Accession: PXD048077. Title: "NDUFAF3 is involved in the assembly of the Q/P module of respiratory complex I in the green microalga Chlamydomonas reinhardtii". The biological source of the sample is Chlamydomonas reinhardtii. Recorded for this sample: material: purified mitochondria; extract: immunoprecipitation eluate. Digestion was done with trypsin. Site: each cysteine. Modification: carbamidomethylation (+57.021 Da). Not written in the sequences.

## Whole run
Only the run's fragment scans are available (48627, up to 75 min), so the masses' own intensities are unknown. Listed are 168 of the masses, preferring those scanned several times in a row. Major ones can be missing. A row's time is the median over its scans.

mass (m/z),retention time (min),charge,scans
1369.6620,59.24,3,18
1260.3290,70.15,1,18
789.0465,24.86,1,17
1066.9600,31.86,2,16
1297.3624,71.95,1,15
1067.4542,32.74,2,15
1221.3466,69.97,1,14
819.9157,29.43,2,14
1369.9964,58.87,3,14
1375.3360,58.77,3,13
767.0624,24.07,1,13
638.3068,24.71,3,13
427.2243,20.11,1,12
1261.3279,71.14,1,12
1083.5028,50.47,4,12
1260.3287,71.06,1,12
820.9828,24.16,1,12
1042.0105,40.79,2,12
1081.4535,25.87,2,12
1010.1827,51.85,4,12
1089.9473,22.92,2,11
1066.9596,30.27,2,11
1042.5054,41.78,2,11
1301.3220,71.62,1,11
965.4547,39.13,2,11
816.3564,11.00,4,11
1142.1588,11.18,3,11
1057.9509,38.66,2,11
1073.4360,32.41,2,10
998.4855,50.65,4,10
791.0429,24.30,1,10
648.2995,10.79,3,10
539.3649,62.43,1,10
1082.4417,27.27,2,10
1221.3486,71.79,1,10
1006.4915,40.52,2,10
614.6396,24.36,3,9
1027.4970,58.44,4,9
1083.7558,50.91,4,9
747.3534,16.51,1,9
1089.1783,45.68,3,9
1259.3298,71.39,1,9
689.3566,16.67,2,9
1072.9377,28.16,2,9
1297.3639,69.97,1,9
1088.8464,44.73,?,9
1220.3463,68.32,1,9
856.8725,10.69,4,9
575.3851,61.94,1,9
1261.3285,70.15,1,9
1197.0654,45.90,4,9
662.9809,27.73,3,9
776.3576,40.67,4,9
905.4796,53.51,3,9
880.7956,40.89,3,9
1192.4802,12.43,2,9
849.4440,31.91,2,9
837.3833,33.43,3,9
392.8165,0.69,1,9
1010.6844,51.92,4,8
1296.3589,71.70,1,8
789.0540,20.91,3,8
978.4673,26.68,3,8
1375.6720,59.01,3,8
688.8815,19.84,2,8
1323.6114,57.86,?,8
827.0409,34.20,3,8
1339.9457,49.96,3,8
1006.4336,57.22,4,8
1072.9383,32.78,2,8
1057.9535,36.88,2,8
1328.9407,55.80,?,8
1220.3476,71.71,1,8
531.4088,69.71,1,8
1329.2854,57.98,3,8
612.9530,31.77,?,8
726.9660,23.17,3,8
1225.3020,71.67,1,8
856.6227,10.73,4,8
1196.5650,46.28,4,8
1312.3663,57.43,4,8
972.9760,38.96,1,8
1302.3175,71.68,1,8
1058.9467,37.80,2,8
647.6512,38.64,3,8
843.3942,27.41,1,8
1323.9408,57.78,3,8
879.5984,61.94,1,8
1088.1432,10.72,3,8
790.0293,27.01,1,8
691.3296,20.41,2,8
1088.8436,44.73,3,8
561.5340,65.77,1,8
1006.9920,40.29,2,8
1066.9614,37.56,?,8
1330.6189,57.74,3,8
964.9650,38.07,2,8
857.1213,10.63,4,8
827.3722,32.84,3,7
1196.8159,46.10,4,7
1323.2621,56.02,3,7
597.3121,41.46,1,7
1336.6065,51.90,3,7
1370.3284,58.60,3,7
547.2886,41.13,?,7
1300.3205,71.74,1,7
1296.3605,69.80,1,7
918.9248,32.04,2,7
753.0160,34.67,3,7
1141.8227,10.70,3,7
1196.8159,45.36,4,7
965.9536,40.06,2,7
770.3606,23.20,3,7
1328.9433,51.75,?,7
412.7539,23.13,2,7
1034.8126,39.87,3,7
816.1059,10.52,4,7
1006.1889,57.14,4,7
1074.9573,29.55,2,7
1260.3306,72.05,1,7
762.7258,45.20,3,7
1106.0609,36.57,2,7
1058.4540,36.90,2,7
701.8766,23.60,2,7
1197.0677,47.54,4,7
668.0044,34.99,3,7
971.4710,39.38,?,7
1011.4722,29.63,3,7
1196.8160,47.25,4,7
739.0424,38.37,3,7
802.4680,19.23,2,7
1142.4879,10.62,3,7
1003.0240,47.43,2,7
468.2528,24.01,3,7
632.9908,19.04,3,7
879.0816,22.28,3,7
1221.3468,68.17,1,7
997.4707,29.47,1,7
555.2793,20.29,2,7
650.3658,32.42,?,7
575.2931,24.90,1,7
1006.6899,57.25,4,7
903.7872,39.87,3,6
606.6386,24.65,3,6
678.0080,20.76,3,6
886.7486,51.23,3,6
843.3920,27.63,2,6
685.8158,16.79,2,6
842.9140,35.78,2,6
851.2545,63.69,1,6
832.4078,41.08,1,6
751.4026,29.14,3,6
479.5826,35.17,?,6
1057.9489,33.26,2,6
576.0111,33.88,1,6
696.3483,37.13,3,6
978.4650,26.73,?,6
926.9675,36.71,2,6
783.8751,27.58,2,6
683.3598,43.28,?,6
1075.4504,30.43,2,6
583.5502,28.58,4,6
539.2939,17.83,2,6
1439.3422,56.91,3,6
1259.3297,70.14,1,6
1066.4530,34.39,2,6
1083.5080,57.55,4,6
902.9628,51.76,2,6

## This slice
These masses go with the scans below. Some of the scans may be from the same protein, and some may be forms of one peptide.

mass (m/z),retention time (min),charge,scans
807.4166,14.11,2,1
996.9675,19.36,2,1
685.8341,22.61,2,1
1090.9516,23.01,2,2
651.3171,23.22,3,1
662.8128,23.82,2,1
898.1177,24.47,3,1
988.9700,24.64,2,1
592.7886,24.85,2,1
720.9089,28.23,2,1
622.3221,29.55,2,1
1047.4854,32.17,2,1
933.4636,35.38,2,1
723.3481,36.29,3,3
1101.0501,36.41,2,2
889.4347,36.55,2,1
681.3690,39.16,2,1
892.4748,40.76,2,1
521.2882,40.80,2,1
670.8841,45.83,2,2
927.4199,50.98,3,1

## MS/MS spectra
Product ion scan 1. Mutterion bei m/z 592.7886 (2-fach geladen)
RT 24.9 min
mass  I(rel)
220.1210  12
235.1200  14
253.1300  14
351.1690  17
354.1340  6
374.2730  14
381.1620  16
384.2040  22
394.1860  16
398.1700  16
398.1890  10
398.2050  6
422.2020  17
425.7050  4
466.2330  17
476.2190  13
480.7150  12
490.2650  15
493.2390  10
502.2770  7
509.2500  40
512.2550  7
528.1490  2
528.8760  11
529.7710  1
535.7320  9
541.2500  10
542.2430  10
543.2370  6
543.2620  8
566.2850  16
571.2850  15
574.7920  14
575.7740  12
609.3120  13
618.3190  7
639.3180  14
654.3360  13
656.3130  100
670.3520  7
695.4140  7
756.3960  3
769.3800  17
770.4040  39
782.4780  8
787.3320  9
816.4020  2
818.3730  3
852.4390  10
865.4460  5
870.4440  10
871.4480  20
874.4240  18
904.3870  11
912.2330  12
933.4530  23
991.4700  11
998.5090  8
Candidate sequences:
1) EGQTLFGAQHP (very high)
Protein: 3-hydroxyisobutyrate dehydrogenase (CHLRE_14g630859v5, A0A2K3CYQ5)
Ion assignments:
| m/z | ion |
|---|---|
| 253.1300 | y2 |
| 509.2500 | y5 |
| 656.3130 | y6 |
| 870.4440 | y8 |
| 998.5090 | y9 |
| 235.1200 | y2-18 |
| 852.4390 | y8-18 |
| 398.1700 | b4-18 |
| 394.1860 | GAQH internal |
| 490.2650 | QTLF internal |

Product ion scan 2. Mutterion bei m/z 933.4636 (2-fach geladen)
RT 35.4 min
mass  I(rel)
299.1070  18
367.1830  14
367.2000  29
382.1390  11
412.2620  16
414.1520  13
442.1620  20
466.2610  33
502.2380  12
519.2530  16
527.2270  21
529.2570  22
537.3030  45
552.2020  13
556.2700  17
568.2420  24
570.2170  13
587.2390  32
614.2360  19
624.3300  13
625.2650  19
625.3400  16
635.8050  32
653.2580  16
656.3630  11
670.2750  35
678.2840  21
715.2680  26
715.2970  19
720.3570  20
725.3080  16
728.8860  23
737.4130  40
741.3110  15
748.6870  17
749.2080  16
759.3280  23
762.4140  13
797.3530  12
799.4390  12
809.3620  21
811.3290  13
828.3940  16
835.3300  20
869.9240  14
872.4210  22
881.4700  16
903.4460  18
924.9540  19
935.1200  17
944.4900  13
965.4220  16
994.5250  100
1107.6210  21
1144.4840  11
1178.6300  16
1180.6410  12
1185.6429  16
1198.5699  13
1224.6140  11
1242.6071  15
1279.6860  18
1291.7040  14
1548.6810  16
Candidate sequences:
1) GAQADGSTAIEQISAVYGK (very high)
Protein: Uncharacterized protein (CHLRE_11g481500v5, A0A2K3D8R8)
Ion assignments:
| m/z | ion |
|---|---|
| 367.2000 | y3 |
| 466.2610 | y4 |
| 537.3030 | y5 |
| 624.3300 | y6 |
| 737.4130 | y7 |
| 994.5250 | y9 |
| 1107.6210 | y10 |
| 1178.6300 | y11 |
| 1279.6860 | y12 |
| 587.2390 | b7 |
| 759.3280 | b9 |
| 872.4210 | b10 |
| 1242.6071 | b13 |
| 570.2170 | b7-17 |
| 670.2750 | b8-18 |
| 741.3110 | b9-18 |
| 924.9540 | prec-17^2+ |

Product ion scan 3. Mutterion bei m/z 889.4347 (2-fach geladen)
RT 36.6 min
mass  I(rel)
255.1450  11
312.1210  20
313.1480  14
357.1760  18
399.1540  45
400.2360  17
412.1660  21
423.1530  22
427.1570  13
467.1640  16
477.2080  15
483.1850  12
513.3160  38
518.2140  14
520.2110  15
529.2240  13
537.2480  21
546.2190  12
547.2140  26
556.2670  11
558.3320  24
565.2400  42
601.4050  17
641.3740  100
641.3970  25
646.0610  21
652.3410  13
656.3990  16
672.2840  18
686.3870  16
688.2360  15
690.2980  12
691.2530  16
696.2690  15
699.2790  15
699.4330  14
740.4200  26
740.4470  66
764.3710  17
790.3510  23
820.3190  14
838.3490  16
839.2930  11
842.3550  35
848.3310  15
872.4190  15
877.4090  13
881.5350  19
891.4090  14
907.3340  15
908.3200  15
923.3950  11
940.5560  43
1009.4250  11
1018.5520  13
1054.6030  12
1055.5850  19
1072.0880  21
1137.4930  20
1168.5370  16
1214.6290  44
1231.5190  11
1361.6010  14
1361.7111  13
Candidate sequences:
1) EAESFCNSLVQLQPR (very high)
Protein: Dynein beta chain, flagellar outer arm (ODA4, Q39565)
Ion assignments:
| m/z | ion |
|---|---|
| 400.2360 | y3 |
| 513.3160 | y4 |
| 641.3740 | y5 |
| 740.4470 | y6 |
| 940.5560 | y8 |
| 1054.6030 | y9 |
| 1214.6290 | y10 |
| 1361.7111 | y11 |
| 1137.4930 | b10 |
| 255.1450 | y2-17 |
| 312.1210 | b3-18 |
| 399.1540 | b4-18 |
| 546.2190 | b5-18 |
| 907.3340 | b8-18 |
| 908.3200 | b8-17 |
| 1361.6010 | b12-17 |

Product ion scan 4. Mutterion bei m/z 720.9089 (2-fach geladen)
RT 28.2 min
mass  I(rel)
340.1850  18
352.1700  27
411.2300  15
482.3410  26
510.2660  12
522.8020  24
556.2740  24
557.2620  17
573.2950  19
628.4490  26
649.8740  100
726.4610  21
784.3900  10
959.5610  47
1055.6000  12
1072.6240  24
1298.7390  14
Candidate sequences:
1) AAPELSEDKVLLR (high)
Protein: Dynein beta chain, flagellar outer arm (ODA4, Q39565)
Ion assignments:
| m/z | ion |
|---|---|
| 628.4490 | y5 |
| 959.5610 | y8 |
| 1072.6240 | y9 |
| 1298.7390 | y11 |
| 649.8740 | y11^2+ |
| 726.4610 | y6-17 |
| 1055.6000 | y9-17 |

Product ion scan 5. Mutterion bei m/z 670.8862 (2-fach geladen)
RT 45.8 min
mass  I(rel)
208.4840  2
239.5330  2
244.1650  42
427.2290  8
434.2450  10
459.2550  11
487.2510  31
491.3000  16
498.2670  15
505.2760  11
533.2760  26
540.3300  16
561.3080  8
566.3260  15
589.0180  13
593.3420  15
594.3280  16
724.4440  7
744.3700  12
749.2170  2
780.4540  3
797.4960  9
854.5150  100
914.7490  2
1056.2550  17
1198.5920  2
Candidate sequences:
1) [Gln->pyro-Glu]-QVYLGQAGLLAPK (high)
Protein: 3-hydroxyisobutyrate dehydrogenase (CHLRE_14g630859v5, A0A2K3CYQ5)
Ion assignments:
| m/z | ion |
|---|---|
| 244.1650 | y2 |
| 797.4960 | y8 |
| 854.5150 | y9 |
| 487.2510 | b4 |
| 780.4540 | y8-17 |

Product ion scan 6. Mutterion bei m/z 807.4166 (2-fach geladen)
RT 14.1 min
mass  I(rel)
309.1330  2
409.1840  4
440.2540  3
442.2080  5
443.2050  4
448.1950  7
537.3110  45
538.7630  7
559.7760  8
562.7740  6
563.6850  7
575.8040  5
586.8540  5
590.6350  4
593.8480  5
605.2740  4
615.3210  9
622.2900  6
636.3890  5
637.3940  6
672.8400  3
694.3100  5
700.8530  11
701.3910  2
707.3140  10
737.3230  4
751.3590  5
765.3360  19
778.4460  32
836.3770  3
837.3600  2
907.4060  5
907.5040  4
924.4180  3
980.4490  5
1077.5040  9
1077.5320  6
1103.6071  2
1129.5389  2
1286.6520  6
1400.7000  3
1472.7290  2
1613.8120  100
Candidate sequences:
1) AAAGGGGAGHEAAVPAPPR (very high)
Protein: 3-hydroxyisobutyrate dehydrogenase (CHLRE_14g630859v5, A0A2K3CYQ5)
Ion assignments:
| m/z | ion |
|---|---|
| 440.2540 | y4 |
| 537.3110 | y5 |
| 636.3890 | y6 |
| 778.4460 | y8 |
| 907.5040 | y9 |
| 615.3210 | y13^2+ |
| 1286.6520 | y14 |
| 1400.7000 | y16 |
| 700.8530 | y16^2+ |
| 442.2080 | b7 |
| 707.3140 | b10 |
| 836.3770 | b11 |
| 907.4060 | b12 |
| 1077.5040 | b14 |
| 1613.8120 | prec |
| 409.1840 | HEAA internal |

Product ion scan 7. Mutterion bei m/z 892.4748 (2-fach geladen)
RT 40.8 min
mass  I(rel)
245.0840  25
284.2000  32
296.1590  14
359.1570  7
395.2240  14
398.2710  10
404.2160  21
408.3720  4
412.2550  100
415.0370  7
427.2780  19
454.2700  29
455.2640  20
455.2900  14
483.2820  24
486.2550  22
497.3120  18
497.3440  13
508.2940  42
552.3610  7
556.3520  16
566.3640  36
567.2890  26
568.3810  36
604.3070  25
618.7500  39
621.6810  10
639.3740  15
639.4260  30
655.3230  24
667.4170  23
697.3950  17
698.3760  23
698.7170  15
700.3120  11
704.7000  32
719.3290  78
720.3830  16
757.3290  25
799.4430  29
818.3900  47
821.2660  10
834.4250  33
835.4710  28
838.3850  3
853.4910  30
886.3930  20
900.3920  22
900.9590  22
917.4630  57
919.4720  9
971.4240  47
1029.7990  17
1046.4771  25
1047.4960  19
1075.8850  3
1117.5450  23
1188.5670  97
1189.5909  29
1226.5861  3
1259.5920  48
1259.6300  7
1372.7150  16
Candidate sequences:
1) VLQALAAAEVVDAEDAAK (high)
Protein: AB hydrolase-1 domain-containing protein (CHLRE_03g194650v5, A0A2K3DYJ2)
Ion assignments:
| m/z | ion |
|---|---|
| 404.2160 | y4 |
| 604.3070 | y6 |
| 719.3290 | y7 |
| 818.3900 | y8 |
| 917.4630 | y9 |
| 1117.5450 | y11 |
| 1188.5670 | y12 |
| 1259.6300 | y13 |
| 1372.7150 | y14 |
| 412.2550 | b4 |
| 667.4170 | b7 |
| 834.4250 | y17-17^2+ |
| 395.2240 | b4-17 |
| 639.4260 | a7 |

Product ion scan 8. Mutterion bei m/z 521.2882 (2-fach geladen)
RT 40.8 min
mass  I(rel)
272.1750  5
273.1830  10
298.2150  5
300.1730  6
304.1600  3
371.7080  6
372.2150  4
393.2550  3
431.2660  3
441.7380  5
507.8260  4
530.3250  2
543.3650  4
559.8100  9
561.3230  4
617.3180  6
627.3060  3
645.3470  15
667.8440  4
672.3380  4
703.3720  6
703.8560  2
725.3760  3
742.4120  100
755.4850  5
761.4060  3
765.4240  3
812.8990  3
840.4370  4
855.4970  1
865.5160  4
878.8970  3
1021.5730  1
Candidate sequences:
1) WLPDIIER (very high)
Protein: Dynein beta chain, flagellar outer arm (ODA4, Q39565)
Ion assignments:
| m/z | ion |
|---|---|
| 304.1600 | y2 |
| 530.3250 | y4 |
| 645.3470 | y5 |
| 742.4120 | y6 |
| 371.7080 | y6^2+ |
| 855.4970 | y7 |
| 300.1730 | b2 |
| 725.3760 | y6-17 |
| 272.1750 | a2 |

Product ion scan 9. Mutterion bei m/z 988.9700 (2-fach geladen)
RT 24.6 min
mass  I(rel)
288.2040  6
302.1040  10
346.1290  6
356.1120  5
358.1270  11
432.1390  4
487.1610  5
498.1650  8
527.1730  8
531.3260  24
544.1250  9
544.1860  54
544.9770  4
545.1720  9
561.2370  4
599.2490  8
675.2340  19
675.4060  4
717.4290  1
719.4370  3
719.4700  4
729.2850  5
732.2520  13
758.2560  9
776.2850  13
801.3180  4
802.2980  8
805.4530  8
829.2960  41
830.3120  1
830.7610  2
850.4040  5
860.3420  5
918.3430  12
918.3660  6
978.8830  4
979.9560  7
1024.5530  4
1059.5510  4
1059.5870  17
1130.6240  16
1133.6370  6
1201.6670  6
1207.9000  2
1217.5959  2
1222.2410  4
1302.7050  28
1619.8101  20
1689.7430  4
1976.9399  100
Candidate sequences:
1) [Acetyl]-AEDEGMTAAAPSSSVKDIR (very high)
Protein: Dynein beta chain, flagellar outer arm (ODA4, Q39565)
Ion assignments:
| m/z | ion |
|---|---|
| 288.2040 | y2 |
| 531.3260 | y4 |
| 717.4290 | y6 |
| 1059.5870 | y10 |
| 1130.6240 | y11 |
| 1201.6670 | y12 |
| 1302.7050 | y13 |
| 1619.8101 | y16 |
| 358.1270 | b3 |
| 487.1610 | b4 |
| 544.1860 | b5 |
| 675.2340 | b6 |
| 776.2850 | b7 |
| 918.3430 | b9 |
| 1689.7430 | b17 |
| 829.2960 | b8-18 |
| 979.9560 | prec-18^2+ |
| 1976.9399 | prec |

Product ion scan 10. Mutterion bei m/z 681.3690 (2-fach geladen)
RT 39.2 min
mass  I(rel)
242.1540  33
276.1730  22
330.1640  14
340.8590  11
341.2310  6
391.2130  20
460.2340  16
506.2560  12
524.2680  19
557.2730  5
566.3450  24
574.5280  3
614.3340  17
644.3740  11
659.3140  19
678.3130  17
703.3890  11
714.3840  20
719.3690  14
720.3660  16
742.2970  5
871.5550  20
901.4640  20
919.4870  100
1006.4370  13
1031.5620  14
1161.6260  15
Candidate sequences:
1) SLELSLSELQSR (high)
Protein: Sulfite oxidase (CHLRE_04g217929v5, A8JEP4)
Ion assignments:
| m/z | ion |
|---|---|
| 719.3690 | y6 |
| 919.4870 | y8 |
| 1161.6260 | y10 |
| 330.1640 | b3 |
| 614.3340 | y5-18 |
| 901.4640 | y8-18 |

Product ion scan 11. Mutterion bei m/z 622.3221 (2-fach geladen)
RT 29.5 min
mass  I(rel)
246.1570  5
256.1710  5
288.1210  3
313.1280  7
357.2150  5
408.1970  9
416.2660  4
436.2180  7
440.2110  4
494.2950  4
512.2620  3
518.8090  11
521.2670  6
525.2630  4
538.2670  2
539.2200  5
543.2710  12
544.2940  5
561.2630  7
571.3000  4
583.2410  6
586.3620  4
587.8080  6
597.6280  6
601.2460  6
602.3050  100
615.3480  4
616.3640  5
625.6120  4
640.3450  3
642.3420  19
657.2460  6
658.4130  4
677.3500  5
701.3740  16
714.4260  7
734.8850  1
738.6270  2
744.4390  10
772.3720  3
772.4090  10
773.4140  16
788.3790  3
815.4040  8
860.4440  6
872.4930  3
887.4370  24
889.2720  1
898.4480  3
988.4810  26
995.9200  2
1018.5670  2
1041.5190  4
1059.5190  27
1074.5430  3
Candidate sequences:
1) ALATDAVPGSWR (very high)
Protein: Dynein beta chain, flagellar outer arm (ODA4, Q39565)
Ion assignments:
| m/z | ion |
|---|---|
| 602.3050 | y5 |
| 701.3740 | y6 |
| 772.4090 | y7 |
| 887.4370 | y8 |
| 988.4810 | y9 |
| 1059.5190 | y10 |
| 357.2150 | b4 |
| 543.2710 | b6 |
| 642.3420 | b7 |
| 1041.5190 | y10-18 |
| 521.2670 | y10-18^2+ |
| 525.2630 | b6-18 |
| 288.1210 | ATD internal |

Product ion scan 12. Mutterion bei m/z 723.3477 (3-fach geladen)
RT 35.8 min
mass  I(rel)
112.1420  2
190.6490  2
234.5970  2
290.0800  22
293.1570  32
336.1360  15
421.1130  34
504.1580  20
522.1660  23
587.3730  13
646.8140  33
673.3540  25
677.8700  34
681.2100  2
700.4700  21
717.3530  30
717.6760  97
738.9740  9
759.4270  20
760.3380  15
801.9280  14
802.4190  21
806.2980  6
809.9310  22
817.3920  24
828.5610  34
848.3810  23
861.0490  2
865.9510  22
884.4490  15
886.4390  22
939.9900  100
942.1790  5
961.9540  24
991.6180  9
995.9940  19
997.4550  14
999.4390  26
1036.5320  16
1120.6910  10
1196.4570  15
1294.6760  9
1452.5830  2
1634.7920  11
Candidate sequences:
1) CEMEQQNQEYKILLDVK (very high)
Ion assignments:
| m/z | ion |
|---|---|
| 587.3730 | y5 |
| 700.4700 | y6 |
| 828.5610 | y7 |
| 991.6180 | y8 |
| 809.9310 | y13^2+ |
| 939.9900 | y15^2+ |
| 290.0800 | b2 |
| 421.1130 | b3 |
| 961.9540 | b15^2+ |
| 865.9510 | y14-17^2+ |
| 995.9940 | y16-17^2+ |
| 717.3530 | prec-18^3+ |
| 717.6760 | prec-17^3+ |

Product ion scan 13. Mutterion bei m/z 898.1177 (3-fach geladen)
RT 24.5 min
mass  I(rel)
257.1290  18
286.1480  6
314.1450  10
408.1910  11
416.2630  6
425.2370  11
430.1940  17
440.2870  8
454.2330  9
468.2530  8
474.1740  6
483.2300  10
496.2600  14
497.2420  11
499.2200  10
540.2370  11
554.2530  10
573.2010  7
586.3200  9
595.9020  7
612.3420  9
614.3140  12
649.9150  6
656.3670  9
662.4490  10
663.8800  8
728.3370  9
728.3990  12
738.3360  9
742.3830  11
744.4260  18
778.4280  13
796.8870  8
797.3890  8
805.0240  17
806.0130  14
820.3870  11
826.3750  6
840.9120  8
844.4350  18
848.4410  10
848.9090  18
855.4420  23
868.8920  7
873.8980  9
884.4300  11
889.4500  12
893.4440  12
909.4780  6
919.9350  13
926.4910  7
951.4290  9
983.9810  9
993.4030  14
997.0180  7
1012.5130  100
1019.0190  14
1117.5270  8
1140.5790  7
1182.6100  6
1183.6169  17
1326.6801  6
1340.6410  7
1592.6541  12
Candidate sequences:
1) ILSEAAAAQAAGQGQGQGAPAGEAAAAAGAR (low)
Protein: 3-hydroxyisobutyrate dehydrogenase (CHLRE_14g630859v5, A0A2K3CYQ5), if the peptide is right
Ion assignments:
| m/z | ion |
|---|---|
| 844.4350 | y10 |
| 1012.5130 | y12 |
| 1140.5790 | y14 |
| 656.3670 | b7 |
| 855.4420 | b9 |
| 926.4910 | b10 |
| 1182.6100 | b13 |
| 286.1480 | y3-17 |
| 425.2370 | b4-18 |
| 909.4780 | b10-17 |
| 314.1450 | QGQ internal |

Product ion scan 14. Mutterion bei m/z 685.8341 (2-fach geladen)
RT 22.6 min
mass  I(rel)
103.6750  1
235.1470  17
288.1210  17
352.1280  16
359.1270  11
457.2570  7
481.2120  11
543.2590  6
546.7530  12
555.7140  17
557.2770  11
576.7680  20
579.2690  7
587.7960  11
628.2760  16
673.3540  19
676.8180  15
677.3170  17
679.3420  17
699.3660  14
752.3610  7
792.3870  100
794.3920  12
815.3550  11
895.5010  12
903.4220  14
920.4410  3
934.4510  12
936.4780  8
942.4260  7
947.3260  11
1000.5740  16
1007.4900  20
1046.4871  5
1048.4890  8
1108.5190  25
Candidate sequences:
1) YVTSQPYDLER (high)
Protein: Dynein beta chain, flagellar outer arm (ODA4, Q39565)
Ion assignments:
| m/z | ion |
|---|---|
| 792.3870 | y6 |
| 920.4410 | y7 |
| 1007.4900 | y8 |
| 1108.5190 | y9 |
| 579.2690 | b5 |
| 903.4220 | y7-17 |
| 235.1470 | a2 |
| 676.8180 | prec-18^2+ |
| 677.3170 | prec-17^2+ |

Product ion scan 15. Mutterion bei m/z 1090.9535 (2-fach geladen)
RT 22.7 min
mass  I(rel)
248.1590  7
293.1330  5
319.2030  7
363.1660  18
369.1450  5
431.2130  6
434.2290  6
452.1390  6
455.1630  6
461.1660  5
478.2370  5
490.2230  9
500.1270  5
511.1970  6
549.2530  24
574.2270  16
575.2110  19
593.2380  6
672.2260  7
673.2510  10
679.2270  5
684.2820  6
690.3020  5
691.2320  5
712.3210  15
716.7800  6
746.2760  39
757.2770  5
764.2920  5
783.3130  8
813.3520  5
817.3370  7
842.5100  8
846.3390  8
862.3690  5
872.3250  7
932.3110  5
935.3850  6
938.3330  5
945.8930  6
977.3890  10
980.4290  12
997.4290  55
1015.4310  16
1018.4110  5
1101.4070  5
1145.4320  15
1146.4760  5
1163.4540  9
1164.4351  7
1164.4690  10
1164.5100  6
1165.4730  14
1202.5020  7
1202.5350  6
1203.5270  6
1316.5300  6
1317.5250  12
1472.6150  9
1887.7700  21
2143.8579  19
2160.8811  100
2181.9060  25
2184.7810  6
Candidate sequences: unidentified

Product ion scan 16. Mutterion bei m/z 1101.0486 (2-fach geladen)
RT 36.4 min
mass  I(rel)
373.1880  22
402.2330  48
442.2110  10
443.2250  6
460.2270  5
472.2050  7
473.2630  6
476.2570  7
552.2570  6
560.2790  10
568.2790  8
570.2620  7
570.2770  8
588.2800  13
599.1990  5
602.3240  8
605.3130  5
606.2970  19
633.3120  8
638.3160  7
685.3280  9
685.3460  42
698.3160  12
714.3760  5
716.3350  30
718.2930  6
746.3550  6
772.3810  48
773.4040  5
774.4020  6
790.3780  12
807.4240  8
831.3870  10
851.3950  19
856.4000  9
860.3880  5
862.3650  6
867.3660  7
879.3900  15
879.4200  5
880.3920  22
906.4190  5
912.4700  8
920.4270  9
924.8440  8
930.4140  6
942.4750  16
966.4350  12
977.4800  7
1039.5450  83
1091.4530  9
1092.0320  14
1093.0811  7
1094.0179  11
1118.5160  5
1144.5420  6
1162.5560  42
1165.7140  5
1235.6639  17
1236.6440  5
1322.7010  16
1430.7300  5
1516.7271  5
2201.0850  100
Candidate sequences:
1) SWVSQQYSPVPGISPDAPASK (very high)
Protein: 3-hydroxyisobutyrate dehydrogenase (CHLRE_14g630859v5, A0A2K3CYQ5)
Ion assignments:
| m/z | ion |
|---|---|
| 402.2330 | y4 |
| 473.2630 | y5 |
| 685.3460 | y7 |
| 772.3810 | y8 |
| 942.4750 | y10 |
| 1039.5450 | y11 |
| 1235.6639 | y13 |
| 1322.7010 | y14 |
| 807.4240 | y16^2+ |
| 373.1880 | b3 |
| 460.2270 | b4 |
| 588.2800 | b5 |
| 716.3350 | b6 |
| 879.3900 | b7 |
| 966.4350 | b8 |
| 1162.5560 | b10 |
| 1516.7271 | b14 |
| 570.2770 | y6-18 |
| 442.2110 | b4-18 |
| 570.2620 | b5-18 |
| 698.3160 | b6-18 |
| 862.3650 | b7-17 |
| 1144.5420 | b10-18 |
| 560.2790 | a5 |
| 1092.0320 | prec-18^2+ |
| 2201.0850 | prec |
| 443.2250 | VSQQ internal |

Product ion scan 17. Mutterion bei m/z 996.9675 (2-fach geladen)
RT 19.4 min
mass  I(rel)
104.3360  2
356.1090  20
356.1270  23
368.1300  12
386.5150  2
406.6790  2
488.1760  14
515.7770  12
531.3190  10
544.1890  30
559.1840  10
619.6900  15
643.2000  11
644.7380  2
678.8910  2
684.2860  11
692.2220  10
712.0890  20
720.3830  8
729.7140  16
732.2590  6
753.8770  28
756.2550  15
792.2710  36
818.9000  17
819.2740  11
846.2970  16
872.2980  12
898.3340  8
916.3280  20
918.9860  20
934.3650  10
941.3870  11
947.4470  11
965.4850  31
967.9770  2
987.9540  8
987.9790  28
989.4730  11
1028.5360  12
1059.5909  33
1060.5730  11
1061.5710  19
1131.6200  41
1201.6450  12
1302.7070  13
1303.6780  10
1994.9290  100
Against scan 9, this peptide measures about 15.99 Da heavier. Shared peaks include that scan's b5, y4, y10, y12 and y13. Moved by the same mass: scan 9's b7 to 792.2710.
Candidate sequences:
1) [Acetyl]-AEDEGM[Oxidation]TAAAPSSSVKDIR (high)
Protein: Dynein beta chain, flagellar outer arm (ODA4, Q39565)
Ion assignments:
| m/z | ion |
|---|---|
| 531.3190 | y4 |
| 1059.5909 | y10 |
| 1201.6450 | y12 |
| 1302.7070 | y13 |
| 753.8770 | y15^2+ |
| 544.1890 | b5 |
| 792.2710 | b7 |
| 916.3280 | b9-18 |
| 941.3870 | b10-64 |
| 987.9540 | prec-18^2+ |

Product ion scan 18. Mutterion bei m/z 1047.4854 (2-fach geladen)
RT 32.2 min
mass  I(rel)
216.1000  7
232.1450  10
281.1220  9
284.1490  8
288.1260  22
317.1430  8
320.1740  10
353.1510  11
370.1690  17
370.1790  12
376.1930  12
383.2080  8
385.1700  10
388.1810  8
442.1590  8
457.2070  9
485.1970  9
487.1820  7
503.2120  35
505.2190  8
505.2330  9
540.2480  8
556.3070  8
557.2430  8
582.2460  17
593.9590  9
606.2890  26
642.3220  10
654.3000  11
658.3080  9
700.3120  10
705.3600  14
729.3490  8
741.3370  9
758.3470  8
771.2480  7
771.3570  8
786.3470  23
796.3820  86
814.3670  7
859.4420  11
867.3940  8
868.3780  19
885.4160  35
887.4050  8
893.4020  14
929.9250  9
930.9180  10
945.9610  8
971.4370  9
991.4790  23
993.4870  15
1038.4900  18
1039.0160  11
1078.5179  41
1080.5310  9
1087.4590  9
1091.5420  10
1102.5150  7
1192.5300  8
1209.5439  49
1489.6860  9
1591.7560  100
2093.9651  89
Candidate sequences:
1) NTTADPWVMSGTQVTEGSGR (very high)
Protein: Calcium-transporting ATPase (CHLRE_09g388850v5, A0A2K3DDM4)
Ion assignments:
| m/z | ion |
|---|---|
| 232.1450 | y2 |
| 376.1930 | y4 |
| 505.2330 | y5 |
| 606.2890 | y6 |
| 705.3600 | y7 |
| 991.4790 | y10 |
| 1078.5179 | y11 |
| 1209.5439 | y12 |
| 1591.7560 | y15 |
| 796.3820 | y15^2+ |
| 216.1000 | b2 |
| 317.1430 | b3 |
| 388.1810 | b4 |
| 503.2120 | b5 |
| 786.3470 | b7 |
| 885.4160 | b8 |
| 1192.5300 | y12-17 |
| 930.9180 | y18-18^2+ |
| 370.1690 | b4-18 |
| 485.1970 | b5-18 |
| 582.2460 | b6-18 |
| 867.3940 | b8-18 |
| 868.3780 | b8-17 |
| 758.3470 | a7 |
| 1038.4900 | prec-18^2+ |
| 2093.9651 | prec |
| 383.2080 | PWV internal |
| 385.1700 | TADP internal |
| 658.3080 | PWVMSG internal |

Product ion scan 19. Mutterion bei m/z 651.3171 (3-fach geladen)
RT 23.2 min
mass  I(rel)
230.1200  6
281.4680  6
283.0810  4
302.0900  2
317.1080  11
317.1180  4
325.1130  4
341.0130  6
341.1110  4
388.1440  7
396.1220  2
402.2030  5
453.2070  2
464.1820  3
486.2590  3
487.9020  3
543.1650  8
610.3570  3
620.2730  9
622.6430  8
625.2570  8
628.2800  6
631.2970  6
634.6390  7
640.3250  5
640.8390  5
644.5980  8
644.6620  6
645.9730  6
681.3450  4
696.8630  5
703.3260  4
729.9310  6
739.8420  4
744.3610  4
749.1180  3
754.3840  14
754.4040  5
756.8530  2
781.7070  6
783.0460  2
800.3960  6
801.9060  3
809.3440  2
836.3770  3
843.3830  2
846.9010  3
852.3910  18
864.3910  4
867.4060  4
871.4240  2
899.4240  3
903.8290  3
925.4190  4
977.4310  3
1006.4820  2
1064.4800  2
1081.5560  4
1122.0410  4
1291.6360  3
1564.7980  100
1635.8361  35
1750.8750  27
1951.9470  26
Candidate sequences:
1) SNDAGDLVVTKGDQYDVR (high)
Protein: Uncharacterized protein (CHLRE_11g481500v5, A0A2K3D8R8)
Ion assignments:
| m/z | ion |
|---|---|
| 852.3910 | y7 |
| 640.3250 | y11^2+ |
| 754.3840 | y13^2+ |
| 1564.7980 | y14 |
| 1635.8361 | y15 |
| 1750.8750 | y16 |
| 317.1080 | b3 |
| 388.1440 | b4 |
| 871.4240 | b9 |
| 1064.4800 | y9-17 |
| 867.4060 | y16-17^2+ |
| 543.1650 | b6-17 |
| 1951.9470 | prec |

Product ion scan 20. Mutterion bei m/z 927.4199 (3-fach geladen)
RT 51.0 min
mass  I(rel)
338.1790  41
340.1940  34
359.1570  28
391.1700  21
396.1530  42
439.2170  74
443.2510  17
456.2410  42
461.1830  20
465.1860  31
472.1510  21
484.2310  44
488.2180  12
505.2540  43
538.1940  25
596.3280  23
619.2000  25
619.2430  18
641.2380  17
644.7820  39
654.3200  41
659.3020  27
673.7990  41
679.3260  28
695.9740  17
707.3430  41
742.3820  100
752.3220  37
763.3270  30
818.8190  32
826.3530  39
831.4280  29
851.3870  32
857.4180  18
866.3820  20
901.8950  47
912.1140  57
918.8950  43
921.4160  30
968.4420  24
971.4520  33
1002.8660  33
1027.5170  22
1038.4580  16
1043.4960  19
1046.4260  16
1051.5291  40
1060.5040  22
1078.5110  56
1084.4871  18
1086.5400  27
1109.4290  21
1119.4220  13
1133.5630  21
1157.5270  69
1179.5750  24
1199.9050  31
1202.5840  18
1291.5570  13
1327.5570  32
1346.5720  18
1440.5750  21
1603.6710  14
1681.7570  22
Candidate sequences:
1) QVLDMYTQVVEEGMGDQDFASVYR (high)
Protein: 3-hydroxyisobutyrate dehydrogenase (CHLRE_14g630859v5, A0A2K3CYQ5)
Ion assignments:
| m/z | ion |
|---|---|
| 338.1790 | y2 |
| 742.3820 | y6 |
| 857.4180 | y7 |
| 1157.5270 | y10 |
| 644.7820 | y11^2+ |
| 1603.6710 | y14 |
| 456.2410 | b4 |
| 851.3870 | b7 |
| 1078.5110 | b9 |
| 968.4420 | y8-17 |
| 484.2310 | y8-18^2+ |
| 1327.5570 | y12-18 |
| 439.2170 | b4-17 |
| 1060.5040 | b9-18 |
| 921.4160 | prec-18^3+ |
| 396.1530 | MYT internal |

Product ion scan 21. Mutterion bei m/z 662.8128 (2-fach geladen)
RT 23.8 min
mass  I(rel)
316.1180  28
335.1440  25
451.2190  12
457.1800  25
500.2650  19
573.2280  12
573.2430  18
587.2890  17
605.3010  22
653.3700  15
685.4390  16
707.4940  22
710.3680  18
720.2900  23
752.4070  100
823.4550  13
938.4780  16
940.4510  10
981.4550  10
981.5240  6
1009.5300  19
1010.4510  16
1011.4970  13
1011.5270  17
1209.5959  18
Candidate sequences:
1) DAEAWFNEKSK (very high)
Ion assignments:
| m/z | ion |
|---|---|
| 752.4070 | y6 |
| 938.4780 | y7 |
| 1009.5300 | y8 |
| 1209.5959 | y10 |
| 605.3010 | y10^2+ |
| 316.1180 | b3 |
| 573.2280 | b5 |
| 720.2900 | b6 |

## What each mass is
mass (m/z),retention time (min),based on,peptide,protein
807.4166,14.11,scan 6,AAAGGGGAGHEAAVPAPPR,3-hydroxyisobutyrate dehydrogenase (A0A2K3CYQ5)
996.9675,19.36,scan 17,[Acetyl]-AEDEGM[Oxidation]TAAAPSSSVKDIR,ODA4
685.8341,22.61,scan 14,YVTSQPYDLER,ODA4
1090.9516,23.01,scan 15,unlabelled,-
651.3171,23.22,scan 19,SNDAGDLVVTKGDQYDVR,Uncharacterized protein (A0A2K3D8R8)
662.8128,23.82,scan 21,DAEAWFNEKSK,-
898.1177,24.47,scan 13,ILSEAAAAQAAGQGQGQGAPAGEAAAAAGAR (uncertain),"3-hydroxyisobutyrate dehydrogenase (A0A2K3CYQ5), if the peptide is right"
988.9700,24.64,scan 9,[Acetyl]-AEDEGMTAAAPSSSVKDIR,ODA4
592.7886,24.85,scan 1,EGQTLFGAQHP,3-hydroxyisobutyrate dehydrogenase (A0A2K3CYQ5)
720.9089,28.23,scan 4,AAPELSEDKVLLR,ODA4
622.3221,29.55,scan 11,ALATDAVPGSWR,ODA4
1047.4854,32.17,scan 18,NTTADPWVMSGTQVTEGSGR,Calcium-transporting ATPase (A0A2K3DDM4)
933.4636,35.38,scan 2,GAQADGSTAIEQISAVYGK,Uncharacterized protein (A0A2K3D8R8)
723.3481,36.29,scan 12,CEMEQQNQEYKILLDVK,-
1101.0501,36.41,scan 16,SWVSQQYSPVPGISPDAPASK,3-hydroxyisobutyrate dehydrogenase (A0A2K3CYQ5)
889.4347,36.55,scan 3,EAESFCNSLVQLQPR,ODA4
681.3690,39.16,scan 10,SLELSLSELQSR,Sulfite oxidase (A8JEP4)
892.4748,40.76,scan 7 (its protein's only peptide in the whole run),VLQALAAAEVVDAEDAAK,AB hydrolase-1 domain-containing protein (A0A2K3DYJ2) (rests on one peptide)
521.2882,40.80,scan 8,WLPDIIER,ODA4
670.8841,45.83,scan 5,[Gln->pyro-Glu]-QVYLGQAGLLAPK,3-hydroxyisobutyrate dehydrogenase (A0A2K3CYQ5)
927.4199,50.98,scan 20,QVLDMYTQVVEEGMGDQDFASVYR,3-hydroxyisobutyrate dehydrogenase (A0A2K3CYQ5)

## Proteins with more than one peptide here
- Scans 1, 5, 6, 16 and 20: 5 peptides of 3-hydroxyisobutyrate dehydrogenase (CHLRE_14g630859v5, A0A2K3CYQ5). These scans cover residues 90-108, 143-155, 302-322, 356-379 and 393-403 of its 403 residues. Scan 13 may belong here too.
- Scans 2 and 19: 2 peptides of Uncharacterized protein (CHLRE_11g481500v5, A0A2K3D8R8). These scans cover residues 182-199 and 312-330 of its 483 residues.
- Scans 3, 4, 8, 9, 11, 14 and 17: 6 peptides of Dynein beta chain, flagellar outer arm (ODA4, Q39565). These scans cover residues 2-20, 2109-2121, 3460-3467, 3949-3959, 4271-4285 and 4377-4388 of its 4568 residues.